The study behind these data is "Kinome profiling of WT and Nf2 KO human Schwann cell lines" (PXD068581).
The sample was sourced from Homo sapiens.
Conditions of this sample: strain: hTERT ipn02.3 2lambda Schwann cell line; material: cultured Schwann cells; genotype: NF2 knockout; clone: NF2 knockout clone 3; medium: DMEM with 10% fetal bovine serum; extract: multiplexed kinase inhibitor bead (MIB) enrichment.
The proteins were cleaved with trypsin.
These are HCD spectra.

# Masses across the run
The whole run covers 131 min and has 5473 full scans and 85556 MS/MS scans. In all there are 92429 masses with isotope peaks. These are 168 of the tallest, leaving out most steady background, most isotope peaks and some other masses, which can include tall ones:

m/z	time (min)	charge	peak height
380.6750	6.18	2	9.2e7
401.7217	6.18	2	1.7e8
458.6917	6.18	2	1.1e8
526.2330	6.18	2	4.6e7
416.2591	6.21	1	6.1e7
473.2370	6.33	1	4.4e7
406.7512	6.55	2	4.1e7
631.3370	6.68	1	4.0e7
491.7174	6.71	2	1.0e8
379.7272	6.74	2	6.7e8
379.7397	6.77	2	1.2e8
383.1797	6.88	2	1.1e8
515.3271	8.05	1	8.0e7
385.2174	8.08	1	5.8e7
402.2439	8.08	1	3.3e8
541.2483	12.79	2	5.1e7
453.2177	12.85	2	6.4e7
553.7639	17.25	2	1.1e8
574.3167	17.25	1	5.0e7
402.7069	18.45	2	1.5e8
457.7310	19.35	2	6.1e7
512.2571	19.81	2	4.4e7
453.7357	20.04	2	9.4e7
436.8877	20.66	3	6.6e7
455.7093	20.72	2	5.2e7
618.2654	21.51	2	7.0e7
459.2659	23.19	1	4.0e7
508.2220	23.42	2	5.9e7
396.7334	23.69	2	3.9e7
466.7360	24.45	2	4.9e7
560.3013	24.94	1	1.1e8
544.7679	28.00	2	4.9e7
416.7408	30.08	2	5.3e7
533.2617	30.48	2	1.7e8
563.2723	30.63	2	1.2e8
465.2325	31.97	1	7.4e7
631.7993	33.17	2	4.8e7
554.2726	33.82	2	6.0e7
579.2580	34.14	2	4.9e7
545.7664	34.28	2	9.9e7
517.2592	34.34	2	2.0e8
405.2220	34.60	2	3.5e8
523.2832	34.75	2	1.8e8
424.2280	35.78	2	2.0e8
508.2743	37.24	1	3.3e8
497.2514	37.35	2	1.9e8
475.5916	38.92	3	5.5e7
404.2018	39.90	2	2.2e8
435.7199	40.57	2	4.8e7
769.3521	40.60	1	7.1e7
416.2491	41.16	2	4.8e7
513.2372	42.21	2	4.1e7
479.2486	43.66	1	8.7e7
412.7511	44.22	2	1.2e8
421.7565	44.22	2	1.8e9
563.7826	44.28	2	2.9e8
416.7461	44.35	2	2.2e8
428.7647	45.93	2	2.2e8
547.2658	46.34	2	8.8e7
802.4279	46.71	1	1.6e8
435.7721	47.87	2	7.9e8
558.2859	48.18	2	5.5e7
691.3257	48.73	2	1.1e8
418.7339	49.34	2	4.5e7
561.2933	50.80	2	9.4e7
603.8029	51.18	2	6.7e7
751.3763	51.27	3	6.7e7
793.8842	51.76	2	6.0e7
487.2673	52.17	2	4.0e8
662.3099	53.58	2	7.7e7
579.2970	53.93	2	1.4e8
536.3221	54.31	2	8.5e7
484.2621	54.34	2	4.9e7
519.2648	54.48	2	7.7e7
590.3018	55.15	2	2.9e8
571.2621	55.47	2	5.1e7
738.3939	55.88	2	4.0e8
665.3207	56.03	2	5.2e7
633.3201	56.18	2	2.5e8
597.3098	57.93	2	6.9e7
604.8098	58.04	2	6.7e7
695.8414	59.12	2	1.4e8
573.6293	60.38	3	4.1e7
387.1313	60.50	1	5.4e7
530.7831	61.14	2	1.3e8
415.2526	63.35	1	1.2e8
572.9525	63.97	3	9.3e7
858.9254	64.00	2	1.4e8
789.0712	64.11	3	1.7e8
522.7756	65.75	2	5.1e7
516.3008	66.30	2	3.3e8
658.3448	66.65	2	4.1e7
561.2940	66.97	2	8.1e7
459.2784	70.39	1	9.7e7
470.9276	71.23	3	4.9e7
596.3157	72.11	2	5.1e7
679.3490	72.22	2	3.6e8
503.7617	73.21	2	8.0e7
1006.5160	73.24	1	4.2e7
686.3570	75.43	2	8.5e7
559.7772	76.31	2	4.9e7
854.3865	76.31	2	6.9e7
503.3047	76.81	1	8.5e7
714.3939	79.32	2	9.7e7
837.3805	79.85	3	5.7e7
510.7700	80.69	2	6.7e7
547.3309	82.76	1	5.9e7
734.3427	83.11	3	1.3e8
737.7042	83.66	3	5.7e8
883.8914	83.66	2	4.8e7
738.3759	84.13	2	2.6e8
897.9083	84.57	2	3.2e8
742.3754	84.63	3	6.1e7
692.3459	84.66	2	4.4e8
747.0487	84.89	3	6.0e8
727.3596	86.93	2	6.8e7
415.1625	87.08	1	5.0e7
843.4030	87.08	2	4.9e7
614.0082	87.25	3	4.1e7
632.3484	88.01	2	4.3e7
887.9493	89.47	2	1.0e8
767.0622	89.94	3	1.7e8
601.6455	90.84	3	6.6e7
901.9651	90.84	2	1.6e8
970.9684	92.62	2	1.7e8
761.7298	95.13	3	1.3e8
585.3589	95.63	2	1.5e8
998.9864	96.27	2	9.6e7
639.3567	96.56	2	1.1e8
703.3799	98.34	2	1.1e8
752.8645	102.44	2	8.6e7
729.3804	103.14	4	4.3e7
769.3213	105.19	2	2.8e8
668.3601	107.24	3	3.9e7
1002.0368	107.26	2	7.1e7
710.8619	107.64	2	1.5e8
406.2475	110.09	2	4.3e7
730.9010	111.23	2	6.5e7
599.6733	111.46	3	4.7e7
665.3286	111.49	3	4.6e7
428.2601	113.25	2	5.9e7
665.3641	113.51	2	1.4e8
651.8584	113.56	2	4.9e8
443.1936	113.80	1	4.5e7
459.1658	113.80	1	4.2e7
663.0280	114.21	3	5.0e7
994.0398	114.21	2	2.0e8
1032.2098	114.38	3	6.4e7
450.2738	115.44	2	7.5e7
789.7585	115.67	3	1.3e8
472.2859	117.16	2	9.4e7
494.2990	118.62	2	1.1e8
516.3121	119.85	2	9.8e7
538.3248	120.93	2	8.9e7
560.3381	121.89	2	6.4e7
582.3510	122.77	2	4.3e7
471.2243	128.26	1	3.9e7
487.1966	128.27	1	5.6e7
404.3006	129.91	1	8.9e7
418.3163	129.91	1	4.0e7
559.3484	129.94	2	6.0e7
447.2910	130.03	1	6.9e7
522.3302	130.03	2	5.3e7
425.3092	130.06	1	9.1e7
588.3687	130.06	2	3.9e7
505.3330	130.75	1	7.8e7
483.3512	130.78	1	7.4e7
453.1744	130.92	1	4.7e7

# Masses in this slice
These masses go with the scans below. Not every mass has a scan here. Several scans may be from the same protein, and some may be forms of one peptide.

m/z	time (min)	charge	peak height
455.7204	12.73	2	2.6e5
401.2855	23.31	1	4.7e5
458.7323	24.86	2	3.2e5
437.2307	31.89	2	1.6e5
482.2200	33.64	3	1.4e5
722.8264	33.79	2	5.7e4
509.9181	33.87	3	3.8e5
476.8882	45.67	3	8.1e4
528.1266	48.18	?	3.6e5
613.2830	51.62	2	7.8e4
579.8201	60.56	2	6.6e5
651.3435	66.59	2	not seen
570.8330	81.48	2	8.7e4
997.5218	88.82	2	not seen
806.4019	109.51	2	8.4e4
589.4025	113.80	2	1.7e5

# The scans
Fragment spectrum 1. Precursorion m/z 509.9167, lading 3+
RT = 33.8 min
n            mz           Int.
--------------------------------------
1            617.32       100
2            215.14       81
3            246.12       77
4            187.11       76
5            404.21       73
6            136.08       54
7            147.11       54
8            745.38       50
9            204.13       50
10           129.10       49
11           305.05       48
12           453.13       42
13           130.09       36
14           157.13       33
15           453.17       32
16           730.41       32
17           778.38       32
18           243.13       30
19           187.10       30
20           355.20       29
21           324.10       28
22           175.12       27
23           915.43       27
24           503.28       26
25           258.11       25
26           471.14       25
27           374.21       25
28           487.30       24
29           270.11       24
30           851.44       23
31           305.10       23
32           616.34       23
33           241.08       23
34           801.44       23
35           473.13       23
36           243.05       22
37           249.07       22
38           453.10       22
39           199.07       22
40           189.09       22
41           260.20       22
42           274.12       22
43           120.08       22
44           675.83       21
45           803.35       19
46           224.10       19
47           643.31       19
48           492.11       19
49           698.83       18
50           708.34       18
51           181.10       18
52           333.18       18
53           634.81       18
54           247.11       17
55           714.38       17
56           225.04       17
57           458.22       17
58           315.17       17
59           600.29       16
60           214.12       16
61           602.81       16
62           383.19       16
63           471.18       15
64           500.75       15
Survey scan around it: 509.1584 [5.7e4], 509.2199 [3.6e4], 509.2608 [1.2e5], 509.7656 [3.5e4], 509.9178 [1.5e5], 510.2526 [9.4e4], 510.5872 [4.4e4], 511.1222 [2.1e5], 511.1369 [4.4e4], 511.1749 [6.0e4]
Interpreted peaks:
| m/z | ion |
|---|---|
| 147.11 | y(1) |
| 260.20 | y(2) |
| 778.38 | y(6) |
| 915.43 | y(7) |
| 458.22 | y(7) 2+ |
| 643.31 | y(10) 2+ |
| 243.13 | b(2) |
| 129.10 | y(1)-H2O |
| 130.09 | y(1)-NH3 |
| 714.38 | y(6)-CH4SO |
| 851.44 | y(7)-CH4SO |
| 698.83 | y(11)-H2O 2+ |
| 215.14 | a(2) |
Candidate: LEEQLHNEM[Oxidation]QLK
How sure: 90%
Protein: Rho-associated protein kinase 1 (ROCK1, Q13464)
Further peaks fit a co-eluting peptide: ESAINVAEGK/2 at m/z 509.26, with y(2) 204.13, y(3) 333.18, y(4) 404.21, y(5) 503.28, y(6) 617.32, y(7) 730.41, y(8) 801.44

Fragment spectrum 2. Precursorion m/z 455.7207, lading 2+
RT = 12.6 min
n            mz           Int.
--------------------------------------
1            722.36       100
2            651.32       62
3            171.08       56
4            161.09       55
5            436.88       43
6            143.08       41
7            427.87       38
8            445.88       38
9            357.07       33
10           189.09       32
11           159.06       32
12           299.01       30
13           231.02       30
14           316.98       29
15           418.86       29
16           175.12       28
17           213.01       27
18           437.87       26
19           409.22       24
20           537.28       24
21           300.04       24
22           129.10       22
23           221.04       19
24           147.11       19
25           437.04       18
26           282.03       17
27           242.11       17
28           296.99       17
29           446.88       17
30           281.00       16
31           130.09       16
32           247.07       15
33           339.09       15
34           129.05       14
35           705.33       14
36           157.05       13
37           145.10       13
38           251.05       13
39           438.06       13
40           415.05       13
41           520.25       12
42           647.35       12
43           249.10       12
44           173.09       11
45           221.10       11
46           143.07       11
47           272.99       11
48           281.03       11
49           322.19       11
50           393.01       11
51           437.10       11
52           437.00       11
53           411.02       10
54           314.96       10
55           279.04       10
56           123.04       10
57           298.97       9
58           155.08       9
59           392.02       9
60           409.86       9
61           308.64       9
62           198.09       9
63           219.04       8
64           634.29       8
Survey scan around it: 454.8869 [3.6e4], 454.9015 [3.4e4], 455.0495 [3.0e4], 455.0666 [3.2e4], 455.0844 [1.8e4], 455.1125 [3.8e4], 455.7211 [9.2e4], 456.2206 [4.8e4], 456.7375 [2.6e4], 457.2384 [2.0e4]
Interpreted peaks:
| m/z | ion |
|---|---|
| 175.12 | y(1) |
| 322.19 | y(2) |
| 409.22 | y(3) |
| 537.28 | y(4) |
| 651.32 | y(5) |
| 722.36 | y(6) |
| 189.09 | b(2) |
| 520.25 | y(4)-NH3 |
| 634.29 | y(5)-NH3 |
| 705.33 | y(6)-NH3 |
| 171.08 | b(2)-H2O |
| 242.11 | b(3)-H2O |
| 161.09 | a(2) |
Candidate: STANQSFR
How sure: 99%
Protein: Rho-associated protein kinase 1 (ROCK1, Q13464)

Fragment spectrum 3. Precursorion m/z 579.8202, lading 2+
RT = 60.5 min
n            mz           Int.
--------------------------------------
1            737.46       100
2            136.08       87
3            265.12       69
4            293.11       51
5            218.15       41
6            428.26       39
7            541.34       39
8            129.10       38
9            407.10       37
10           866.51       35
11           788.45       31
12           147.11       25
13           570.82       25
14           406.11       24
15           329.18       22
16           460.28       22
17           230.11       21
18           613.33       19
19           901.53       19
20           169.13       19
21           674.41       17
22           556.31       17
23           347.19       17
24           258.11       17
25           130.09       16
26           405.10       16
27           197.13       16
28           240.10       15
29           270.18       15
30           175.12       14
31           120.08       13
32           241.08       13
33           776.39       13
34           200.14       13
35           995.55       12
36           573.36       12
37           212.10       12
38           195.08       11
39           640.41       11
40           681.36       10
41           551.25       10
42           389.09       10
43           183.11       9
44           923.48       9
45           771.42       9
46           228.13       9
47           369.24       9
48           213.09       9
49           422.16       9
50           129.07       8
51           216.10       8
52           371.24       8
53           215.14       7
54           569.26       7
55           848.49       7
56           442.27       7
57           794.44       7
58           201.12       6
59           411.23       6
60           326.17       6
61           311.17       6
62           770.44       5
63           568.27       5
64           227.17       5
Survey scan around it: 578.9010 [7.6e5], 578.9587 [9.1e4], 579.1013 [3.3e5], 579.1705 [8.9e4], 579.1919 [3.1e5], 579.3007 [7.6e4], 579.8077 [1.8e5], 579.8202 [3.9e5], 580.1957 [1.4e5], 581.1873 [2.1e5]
Interpreted peaks:
| m/z | ion |
|---|---|
| 147.11 | y(1) |
| 218.15 | y(2) |
| 347.19 | y(3) |
| 460.28 | y(4) |
| 573.36 | y(5) |
| 674.41 | y(6) |
| 788.45 | y(7) |
| 901.53 | y(8) |
| 258.11 | b(2) |
| 129.10 | y(1)-H2O |
| 130.09 | y(1)-NH3 |
| 200.14 | y(2)-H2O |
| 201.12 | y(2)-NH3 |
| 329.18 | y(3)-H2O |
| 442.27 | y(4)-H2O |
| 770.44 | y(7)-H2O |
| 771.42 | y(7)-NH3 |
| 240.10 | b(2)-H2O |
| 241.08 | b(2)-NH3 |
| 568.27 | b(5)-H2O |
| 569.26 | b(5)-NH3 |
| 681.36 | b(6)-H2O |
| 794.44 | b(7)-H2O |
| 923.48 | b(8)-H2O |
| 230.11 | a(2) |
| 570.82 | parent-H2O 2+ |
Candidate: QEINTLLEAK
How sure: 99%
Protein: Rho-associated protein kinase 1 (ROCK1, Q13464)

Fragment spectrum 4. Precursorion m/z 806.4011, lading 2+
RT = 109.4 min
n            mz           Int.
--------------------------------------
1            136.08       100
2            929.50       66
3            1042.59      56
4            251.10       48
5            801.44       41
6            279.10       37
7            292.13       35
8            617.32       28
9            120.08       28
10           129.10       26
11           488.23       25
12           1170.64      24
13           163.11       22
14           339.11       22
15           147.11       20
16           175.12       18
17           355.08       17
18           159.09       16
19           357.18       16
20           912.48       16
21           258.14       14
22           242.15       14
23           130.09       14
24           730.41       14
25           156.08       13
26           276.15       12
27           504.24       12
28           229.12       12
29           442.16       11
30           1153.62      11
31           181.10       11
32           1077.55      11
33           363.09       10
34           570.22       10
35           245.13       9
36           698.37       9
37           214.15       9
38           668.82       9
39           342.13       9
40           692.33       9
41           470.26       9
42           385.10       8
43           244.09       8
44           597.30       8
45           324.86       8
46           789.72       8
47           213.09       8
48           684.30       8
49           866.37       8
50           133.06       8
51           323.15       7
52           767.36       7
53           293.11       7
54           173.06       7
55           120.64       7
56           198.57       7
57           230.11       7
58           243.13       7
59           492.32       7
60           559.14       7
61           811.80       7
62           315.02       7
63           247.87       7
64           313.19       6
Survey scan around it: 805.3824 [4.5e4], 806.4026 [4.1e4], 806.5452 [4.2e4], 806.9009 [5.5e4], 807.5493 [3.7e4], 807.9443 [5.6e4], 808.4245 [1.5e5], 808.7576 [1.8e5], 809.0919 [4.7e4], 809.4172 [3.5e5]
Interpreted peaks:
| m/z | ion |
|---|---|
| 175.12 | y(1) |
| 504.24 | y(4) |
| 617.32 | y(5) |
| 730.41 | y(6) |
| 801.44 | y(7) |
| 929.50 | y(8) |
| 1042.59 | y(9) |
| 1170.64 | y(10) |
| 279.10 | b(2) |
| 442.16 | b(3) |
| 570.22 | b(4) |
| 912.48 | y(8)-NH3 |
| 1153.62 | y(10)-NH3 |
| 251.10 | a(2) |
| 214.15 | internal-QL-CO |
| 242.15 | internal-QL |
| 243.13 | internal-LE |
| 292.13 | internal-YQ |
| 313.19 | internal-LQA |
| 136.08 | Y immonium |
Candidate: DYYQLQAILEAER
How sure: 99%
Protein: Rho-associated protein kinase 1 (ROCK1, Q13464)

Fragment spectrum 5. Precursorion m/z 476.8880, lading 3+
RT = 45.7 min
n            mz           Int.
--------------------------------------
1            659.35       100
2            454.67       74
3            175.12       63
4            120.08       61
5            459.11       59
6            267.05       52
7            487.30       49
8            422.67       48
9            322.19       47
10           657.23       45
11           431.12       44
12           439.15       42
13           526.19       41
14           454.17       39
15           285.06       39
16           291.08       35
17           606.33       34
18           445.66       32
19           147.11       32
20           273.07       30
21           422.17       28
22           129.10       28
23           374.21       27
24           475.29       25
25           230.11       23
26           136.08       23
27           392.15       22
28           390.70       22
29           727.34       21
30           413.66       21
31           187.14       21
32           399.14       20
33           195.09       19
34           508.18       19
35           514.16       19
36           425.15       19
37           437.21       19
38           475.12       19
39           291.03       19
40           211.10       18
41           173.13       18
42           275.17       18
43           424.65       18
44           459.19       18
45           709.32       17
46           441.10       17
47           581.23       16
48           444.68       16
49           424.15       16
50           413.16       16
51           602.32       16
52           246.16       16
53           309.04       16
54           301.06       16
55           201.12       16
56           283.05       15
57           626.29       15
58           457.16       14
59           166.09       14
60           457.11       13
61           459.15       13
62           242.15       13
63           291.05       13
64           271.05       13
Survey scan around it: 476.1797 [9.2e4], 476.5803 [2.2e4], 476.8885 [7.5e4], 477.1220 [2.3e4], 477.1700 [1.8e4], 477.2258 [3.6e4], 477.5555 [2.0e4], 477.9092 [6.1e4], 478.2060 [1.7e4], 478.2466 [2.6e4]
Interpreted peaks:
| m/z | ion |
|---|---|
| 175.12 | y(1) |
| 246.16 | y(2) |
| 374.21 | y(3) |
| 487.30 | y(4) |
| 602.32 | y(5) |
| 659.35 | y(6) |
| 195.09 | b(2) |
| 526.19 | b(5) |
| 657.23 | b(6) |
| 508.18 | b(5)-H2O |
Candidate: GHDSEMIGDLQAR
How sure: 99%
Protein: Rho-associated protein kinase 1 (ROCK1, Q13464)

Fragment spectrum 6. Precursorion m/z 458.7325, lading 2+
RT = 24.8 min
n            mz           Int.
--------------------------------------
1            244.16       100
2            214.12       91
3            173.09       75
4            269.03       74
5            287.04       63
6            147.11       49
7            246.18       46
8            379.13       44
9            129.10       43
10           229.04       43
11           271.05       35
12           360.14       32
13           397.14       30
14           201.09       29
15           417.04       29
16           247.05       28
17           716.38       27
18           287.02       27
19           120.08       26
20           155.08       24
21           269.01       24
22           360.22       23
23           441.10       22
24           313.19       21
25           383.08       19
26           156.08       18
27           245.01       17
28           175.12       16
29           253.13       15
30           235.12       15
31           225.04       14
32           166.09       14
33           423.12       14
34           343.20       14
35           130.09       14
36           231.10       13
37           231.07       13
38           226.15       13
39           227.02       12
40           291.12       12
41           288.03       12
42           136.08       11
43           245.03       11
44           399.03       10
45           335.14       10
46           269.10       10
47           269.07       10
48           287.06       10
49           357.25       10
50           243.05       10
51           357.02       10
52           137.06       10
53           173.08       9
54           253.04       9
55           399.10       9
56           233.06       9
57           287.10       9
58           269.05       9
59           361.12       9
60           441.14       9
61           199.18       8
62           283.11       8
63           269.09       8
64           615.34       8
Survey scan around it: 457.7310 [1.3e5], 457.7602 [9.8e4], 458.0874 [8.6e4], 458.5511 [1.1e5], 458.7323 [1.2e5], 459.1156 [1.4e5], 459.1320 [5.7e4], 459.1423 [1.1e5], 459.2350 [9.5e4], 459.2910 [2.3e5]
Interpreted peaks:
| m/z | ion |
|---|---|
| 147.11 | y(1) |
| 244.16 | y(2) |
| 357.25 | y(3) |
| 615.34 | y(5) |
| 716.38 | y(6) |
| 201.09 | b(2) |
| 129.10 | y(1)-H2O |
| 130.09 | y(1)-NH3 |
| 226.15 | y(2)-H2O |
| 173.09 | a(2) |
| 360.14 | internal-ETE |
Candidate: AETEEIPK
How sure: 99%
Protein: Rho-associated protein kinase 1 (ROCK1, Q13464)

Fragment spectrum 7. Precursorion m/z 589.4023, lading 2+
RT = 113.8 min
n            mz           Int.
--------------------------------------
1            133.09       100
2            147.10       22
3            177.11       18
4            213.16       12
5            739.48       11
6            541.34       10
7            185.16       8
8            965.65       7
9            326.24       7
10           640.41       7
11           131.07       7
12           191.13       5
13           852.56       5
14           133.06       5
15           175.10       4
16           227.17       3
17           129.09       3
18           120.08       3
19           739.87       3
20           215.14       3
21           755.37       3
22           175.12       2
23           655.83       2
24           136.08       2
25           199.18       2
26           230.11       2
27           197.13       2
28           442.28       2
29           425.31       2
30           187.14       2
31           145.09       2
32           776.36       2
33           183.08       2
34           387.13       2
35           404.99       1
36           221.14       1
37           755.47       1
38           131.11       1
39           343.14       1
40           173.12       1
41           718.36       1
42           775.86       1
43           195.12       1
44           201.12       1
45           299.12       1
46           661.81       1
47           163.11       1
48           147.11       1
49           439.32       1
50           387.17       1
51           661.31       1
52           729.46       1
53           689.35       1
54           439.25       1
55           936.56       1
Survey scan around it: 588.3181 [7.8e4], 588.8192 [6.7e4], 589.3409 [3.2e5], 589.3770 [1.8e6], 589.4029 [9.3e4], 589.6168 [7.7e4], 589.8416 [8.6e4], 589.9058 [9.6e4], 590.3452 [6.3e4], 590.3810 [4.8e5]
Interpreted peaks:
| m/z | ion |
|---|---|
| 175.12 | y(1) |
| 541.34 | y(5) |
| 640.41 | y(6) |
| 739.48 | y(7) |
| 852.56 | y(8) |
| 965.65 | y(9) |
| 213.16 | b(2) |
| 326.24 | b(3) |
| 439.32 | b(4) |
| 185.16 | a(2) |
| 425.31 | internal-VLLV |
Candidate: IVLLVVPVLGR
How sure: 98%
Protein: TATA-binding protein-associated factor 172 (BTAF1, O14981)

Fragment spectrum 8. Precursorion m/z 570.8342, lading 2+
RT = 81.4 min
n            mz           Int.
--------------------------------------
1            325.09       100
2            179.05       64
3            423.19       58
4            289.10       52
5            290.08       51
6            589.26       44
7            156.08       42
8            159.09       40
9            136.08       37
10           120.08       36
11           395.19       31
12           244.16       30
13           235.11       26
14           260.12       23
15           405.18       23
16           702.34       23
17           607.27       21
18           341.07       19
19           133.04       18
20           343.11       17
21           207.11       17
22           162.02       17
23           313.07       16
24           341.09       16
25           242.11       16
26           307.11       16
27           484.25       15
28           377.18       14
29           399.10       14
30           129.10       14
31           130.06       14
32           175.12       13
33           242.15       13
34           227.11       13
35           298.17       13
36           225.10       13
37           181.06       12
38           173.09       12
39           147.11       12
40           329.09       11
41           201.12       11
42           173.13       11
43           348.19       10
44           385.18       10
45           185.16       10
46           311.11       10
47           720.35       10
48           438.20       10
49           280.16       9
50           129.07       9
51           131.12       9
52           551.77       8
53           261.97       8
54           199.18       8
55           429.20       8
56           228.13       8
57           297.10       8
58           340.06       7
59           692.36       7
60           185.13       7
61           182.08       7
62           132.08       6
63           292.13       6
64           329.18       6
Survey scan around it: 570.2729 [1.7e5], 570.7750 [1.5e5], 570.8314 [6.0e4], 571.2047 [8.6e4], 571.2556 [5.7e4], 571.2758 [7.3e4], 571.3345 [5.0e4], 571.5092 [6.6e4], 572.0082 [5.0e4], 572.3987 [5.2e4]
Interpreted peaks:
| m/z | ion |
|---|---|
| 147.11 | y(1) |
| 244.16 | y(2) |
| 129.10 | y(1)-H2O |
Candidate: QDVINTLLPK
How sure: 50%
Protein: TATA-binding protein-associated factor 172 (BTAF1, O14981), if the peptide is right

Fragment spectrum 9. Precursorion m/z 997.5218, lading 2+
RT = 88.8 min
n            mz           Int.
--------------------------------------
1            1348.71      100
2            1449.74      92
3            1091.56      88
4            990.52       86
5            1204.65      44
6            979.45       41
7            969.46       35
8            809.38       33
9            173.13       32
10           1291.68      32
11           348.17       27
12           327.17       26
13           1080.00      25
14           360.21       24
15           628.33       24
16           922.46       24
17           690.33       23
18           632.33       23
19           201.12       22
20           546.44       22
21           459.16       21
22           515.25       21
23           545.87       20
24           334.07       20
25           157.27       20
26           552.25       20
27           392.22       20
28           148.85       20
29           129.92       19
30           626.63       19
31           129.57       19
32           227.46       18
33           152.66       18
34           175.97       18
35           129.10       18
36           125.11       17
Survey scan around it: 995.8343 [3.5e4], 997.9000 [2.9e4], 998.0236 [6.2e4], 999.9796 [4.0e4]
Interpreted peaks:
| m/z | ion |
|---|---|
| 632.33 | y(6) |
| 990.52 | y(10) |
| 1091.56 | y(11) |
| 1204.65 | y(12) |
| 1291.68 | y(13) |
| 1348.71 | y(14) |
| 201.12 | b(2) |
| 1449.74 | b(16) |
| 327.17 | b(4)-H2O |
| 628.33 | b(7)-H2O |
| 173.13 | a(2) |
Candidate: SLSGSLTGSLTGSTLSSVSPR
How sure: 90%
Protein: 5'-AMP-activated protein kinase catalytic subunit alpha-2 (PRKAA2, P54646)

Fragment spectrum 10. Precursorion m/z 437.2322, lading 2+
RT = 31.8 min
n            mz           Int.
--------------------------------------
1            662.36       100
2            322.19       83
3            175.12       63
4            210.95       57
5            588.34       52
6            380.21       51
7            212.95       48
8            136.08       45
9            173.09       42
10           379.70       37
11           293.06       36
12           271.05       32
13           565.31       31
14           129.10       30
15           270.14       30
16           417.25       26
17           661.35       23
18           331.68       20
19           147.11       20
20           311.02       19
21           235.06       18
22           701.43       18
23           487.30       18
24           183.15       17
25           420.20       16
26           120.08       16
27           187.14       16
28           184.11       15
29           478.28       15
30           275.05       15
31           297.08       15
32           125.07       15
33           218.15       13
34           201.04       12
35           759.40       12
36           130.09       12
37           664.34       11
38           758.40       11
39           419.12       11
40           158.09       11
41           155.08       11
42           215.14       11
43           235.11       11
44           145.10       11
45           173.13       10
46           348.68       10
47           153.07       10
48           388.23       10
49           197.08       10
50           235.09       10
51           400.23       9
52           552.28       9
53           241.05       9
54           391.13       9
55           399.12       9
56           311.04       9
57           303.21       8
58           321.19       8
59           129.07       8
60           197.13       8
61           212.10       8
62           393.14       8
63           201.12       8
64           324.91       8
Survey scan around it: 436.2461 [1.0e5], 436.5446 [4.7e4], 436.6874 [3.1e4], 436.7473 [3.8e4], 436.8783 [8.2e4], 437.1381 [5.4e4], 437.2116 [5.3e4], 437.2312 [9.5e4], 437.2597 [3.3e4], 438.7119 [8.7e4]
Interpreted peaks:
| m/z | ion |
|---|---|
| 175.12 | y(1) |
| 478.28 | y(4) |
| 565.31 | y(5) |
| 662.36 | y(6) |
| 331.68 | y(6) 2+ |
| 380.21 | y(7) 2+ |
| 212.10 | b(2) |
| 158.09 | y(1)-NH3 |
| 184.11 | a(2) |
| 120.08 | F immonium |
Candidate: NPPSGFVR
How sure: 98%
Protein: Rho-associated protein kinase 1 (ROCK1, Q13464)

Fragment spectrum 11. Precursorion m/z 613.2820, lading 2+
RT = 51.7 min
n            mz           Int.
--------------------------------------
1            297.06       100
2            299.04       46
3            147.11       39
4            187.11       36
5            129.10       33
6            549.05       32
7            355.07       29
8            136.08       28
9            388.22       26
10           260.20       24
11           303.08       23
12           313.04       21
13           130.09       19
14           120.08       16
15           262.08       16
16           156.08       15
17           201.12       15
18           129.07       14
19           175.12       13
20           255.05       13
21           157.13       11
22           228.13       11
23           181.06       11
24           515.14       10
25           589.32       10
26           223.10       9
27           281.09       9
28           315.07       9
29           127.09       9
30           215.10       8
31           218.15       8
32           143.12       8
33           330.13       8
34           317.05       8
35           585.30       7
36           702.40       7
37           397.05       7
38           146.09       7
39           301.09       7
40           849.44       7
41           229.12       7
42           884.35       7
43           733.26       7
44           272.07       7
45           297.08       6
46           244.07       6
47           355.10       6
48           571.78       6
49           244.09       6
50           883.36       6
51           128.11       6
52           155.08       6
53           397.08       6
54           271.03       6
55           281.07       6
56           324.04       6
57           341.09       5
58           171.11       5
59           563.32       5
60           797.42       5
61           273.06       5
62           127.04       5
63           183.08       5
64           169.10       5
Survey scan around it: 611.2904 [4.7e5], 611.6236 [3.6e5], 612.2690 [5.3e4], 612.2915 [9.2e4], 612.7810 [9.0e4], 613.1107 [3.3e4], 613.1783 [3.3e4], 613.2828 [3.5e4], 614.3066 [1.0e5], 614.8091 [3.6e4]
Interpreted peaks:
| m/z | ion |
|---|---|
| 147.11 | y(1) |
| 260.20 | y(2) |
| 589.32 | y(5) |
| 702.40 | y(6) |
| 849.44 | y(7) |
| 129.10 | y(1)-H2O |
| 130.09 | y(1)-NH3 |
| 272.07 | b(2)-NH3 |
| 733.26 | b(6)-H2O |
Candidate: QC[Carbamidomethyl]SM[Oxidation]LDVDLK selected as M+1
How sure: 90%
Protein: Rho-associated protein kinase 1 (ROCK1, Q13464)

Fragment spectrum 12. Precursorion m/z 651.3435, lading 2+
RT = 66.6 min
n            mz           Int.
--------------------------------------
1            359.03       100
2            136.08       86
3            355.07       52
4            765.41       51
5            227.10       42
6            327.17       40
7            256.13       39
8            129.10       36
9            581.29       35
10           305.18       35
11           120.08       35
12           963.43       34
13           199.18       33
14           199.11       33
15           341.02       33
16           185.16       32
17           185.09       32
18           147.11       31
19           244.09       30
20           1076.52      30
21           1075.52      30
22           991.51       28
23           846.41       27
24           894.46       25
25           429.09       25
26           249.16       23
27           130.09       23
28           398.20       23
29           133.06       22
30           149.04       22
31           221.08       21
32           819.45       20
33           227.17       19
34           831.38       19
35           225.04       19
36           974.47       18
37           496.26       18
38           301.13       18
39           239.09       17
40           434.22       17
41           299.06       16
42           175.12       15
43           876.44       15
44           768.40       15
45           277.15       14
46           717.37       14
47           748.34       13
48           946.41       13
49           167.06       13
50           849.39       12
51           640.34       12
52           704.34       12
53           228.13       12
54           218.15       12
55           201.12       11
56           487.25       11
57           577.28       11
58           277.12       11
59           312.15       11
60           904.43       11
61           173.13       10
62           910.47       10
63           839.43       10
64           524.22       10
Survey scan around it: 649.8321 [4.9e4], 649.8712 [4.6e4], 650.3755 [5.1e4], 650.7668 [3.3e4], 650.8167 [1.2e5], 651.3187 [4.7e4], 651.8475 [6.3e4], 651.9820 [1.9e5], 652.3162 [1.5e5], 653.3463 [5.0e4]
Interpreted peaks:
| m/z | ion |
|---|---|
| 175.12 | y(1) |
| 717.37 | y(5) |
| 846.41 | y(6) |
| 974.47 | y(7) |
| 1075.52 | y(8) |
| 227.17 | b(2) |
| 199.18 | a(2) |
| 1076.52 | y(8) M+1 |
Candidate: LLTQEQWEVR
How sure: 90%
Protein: TATA-binding protein-associated factor 172 (BTAF1, O14981)
Further peaks fit a co-eluting peptide: YLYHGNTNPELAFESAK/3 at m/z 651.98, with y(1) 147.11, y(2) 218.15, b(2) 277.15, y(3) 305.18, y(4) 434.22, b(4) 577.28, y(5) 581.29, b(6) 748.34, y(7) 765.41, b(7) 849.39, y(8) 894.46, b(8) 963.43, y(9) 991.51

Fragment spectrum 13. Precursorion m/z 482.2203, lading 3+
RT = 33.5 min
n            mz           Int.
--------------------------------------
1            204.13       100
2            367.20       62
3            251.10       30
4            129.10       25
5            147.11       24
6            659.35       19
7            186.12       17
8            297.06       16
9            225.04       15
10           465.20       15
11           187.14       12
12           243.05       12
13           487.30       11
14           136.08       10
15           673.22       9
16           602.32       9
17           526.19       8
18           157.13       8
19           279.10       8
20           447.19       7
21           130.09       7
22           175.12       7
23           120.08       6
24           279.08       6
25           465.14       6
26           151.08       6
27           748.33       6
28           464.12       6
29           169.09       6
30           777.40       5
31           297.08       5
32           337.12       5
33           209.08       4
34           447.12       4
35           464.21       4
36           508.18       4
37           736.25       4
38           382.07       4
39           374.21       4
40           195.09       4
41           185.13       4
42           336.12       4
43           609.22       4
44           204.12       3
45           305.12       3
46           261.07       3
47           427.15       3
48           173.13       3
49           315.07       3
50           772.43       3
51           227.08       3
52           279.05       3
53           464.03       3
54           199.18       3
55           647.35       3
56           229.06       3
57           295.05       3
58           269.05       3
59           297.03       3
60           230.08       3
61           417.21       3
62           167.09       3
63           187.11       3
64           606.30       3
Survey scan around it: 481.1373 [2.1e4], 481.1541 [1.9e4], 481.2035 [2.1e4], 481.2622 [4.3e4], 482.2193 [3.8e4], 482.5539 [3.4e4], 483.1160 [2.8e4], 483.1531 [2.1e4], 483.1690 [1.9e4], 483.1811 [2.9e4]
Relative to scan 5, this peptide measures about 16.00 Da heavier. Recurring here: scan 5's b(2), b(5), y(1), y(3), y(4), y(5) and y(6). Shifted by that mass: scan 5's b(6) to 673.22.
Interpreted peaks:
| m/z | ion |
|---|---|
| 175.12 | y(1) |
| 374.21 | y(3) |
| 487.30 | y(4) |
| 602.32 | y(5) |
| 659.35 | y(6) |
| 772.43 | y(7) |
| 195.09 | b(2) |
| 526.19 | b(5) |
| 673.22 | b(6) |
| 337.12 | b(6) 2+ |
| 508.18 | b(5)-H2O |
| 609.22 | b(6)-CH4SO |
| 167.09 | a(2) |
Candidate: GHDSEM[Oxidation]IGDLQAR
How sure: 90%
Protein: Rho-associated protein kinase 1 (ROCK1, Q13464)

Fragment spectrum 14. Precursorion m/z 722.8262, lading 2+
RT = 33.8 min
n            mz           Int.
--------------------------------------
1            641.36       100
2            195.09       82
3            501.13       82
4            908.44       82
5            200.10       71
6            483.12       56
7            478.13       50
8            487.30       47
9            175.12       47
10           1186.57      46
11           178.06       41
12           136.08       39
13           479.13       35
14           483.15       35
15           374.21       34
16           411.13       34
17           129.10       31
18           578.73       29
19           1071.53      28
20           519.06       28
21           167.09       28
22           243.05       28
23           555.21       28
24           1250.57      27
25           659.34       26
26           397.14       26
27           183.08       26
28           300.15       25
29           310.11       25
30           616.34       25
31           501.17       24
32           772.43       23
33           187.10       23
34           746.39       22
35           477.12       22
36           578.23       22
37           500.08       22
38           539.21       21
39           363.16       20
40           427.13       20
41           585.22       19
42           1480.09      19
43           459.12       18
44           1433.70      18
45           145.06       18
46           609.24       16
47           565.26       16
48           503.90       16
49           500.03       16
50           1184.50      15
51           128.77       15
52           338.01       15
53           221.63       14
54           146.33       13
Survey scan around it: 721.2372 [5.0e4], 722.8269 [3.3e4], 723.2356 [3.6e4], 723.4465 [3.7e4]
The same neutral mass as scan 13, in a different charge state and at about the same time. The peaks in common include that scan's b(2), y(1), y(3), y(4), y(6) and y(7).
Interpreted peaks:
| m/z | ion |
|---|---|
| 175.12 | y(1) |
| 374.21 | y(3) |
| 487.30 | y(4) |
| 659.34 | y(6) |
| 772.43 | y(7) |
| 1250.57 | y(11) |
| 195.09 | b(2) |
| 310.11 | b(3) |
| 397.14 | b(4) |
| 1071.53 | y(10)-CH4SO |
| 1186.57 | y(11)-CH4SO |
| 167.09 | a(2) |
Candidate: GHDSEM[Oxidation]IGDLQAR
How sure: 99%
Protein: Rho-associated protein kinase 1 (ROCK1, Q13464)

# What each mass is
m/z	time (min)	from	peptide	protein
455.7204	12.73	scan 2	STANQSFR	ROCK1
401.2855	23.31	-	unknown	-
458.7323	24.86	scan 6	AETEEIPK	ROCK1
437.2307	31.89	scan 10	NPPSGFVR	ROCK1
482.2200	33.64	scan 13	GHDSEM[Oxidation]IGDLQAR	ROCK1
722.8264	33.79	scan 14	GHDSEM[Oxidation]IGDLQAR	ROCK1
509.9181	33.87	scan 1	LEEQLHNEM[Oxidation]QLK	ROCK1
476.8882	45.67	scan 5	GHDSEMIGDLQAR	ROCK1
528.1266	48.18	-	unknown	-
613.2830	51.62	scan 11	QC[Carbamidomethyl]SM[Oxidation]LDVDLK selected as M+1	ROCK1
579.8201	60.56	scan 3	QEINTLLEAK	ROCK1
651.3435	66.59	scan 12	LLTQEQWEVR	BTAF1
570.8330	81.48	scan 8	QDVINTLLPK (only a guess)	BTAF1, if the peptide is right
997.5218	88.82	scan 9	SLSGSLTGSLTGSTLSSVSPR	PRKAA2
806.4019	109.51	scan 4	DYYQLQAILEAER	ROCK1
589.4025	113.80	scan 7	IVLLVVPVLGR	BTAF1

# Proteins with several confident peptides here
- Scans 1, 2, 3, 4, 5, 6, 10, 11, 13 and 14: 8 peptides of Rho-associated protein kinase 1 (ROCK1, Q13464). These scans cover residues 435-446, 602-614, 618-630, 740-749, 809-818, 1187-1194, 1319-1326 and 1336-1343 of its 1354 residues.
- Scans 7 and 12: 2 peptides of TATA-binding protein-associated factor 172 (BTAF1, O14981). These scans cover residues 397-406 and 1184-1194 of its 1849 residues. Scan 8 may belong here too.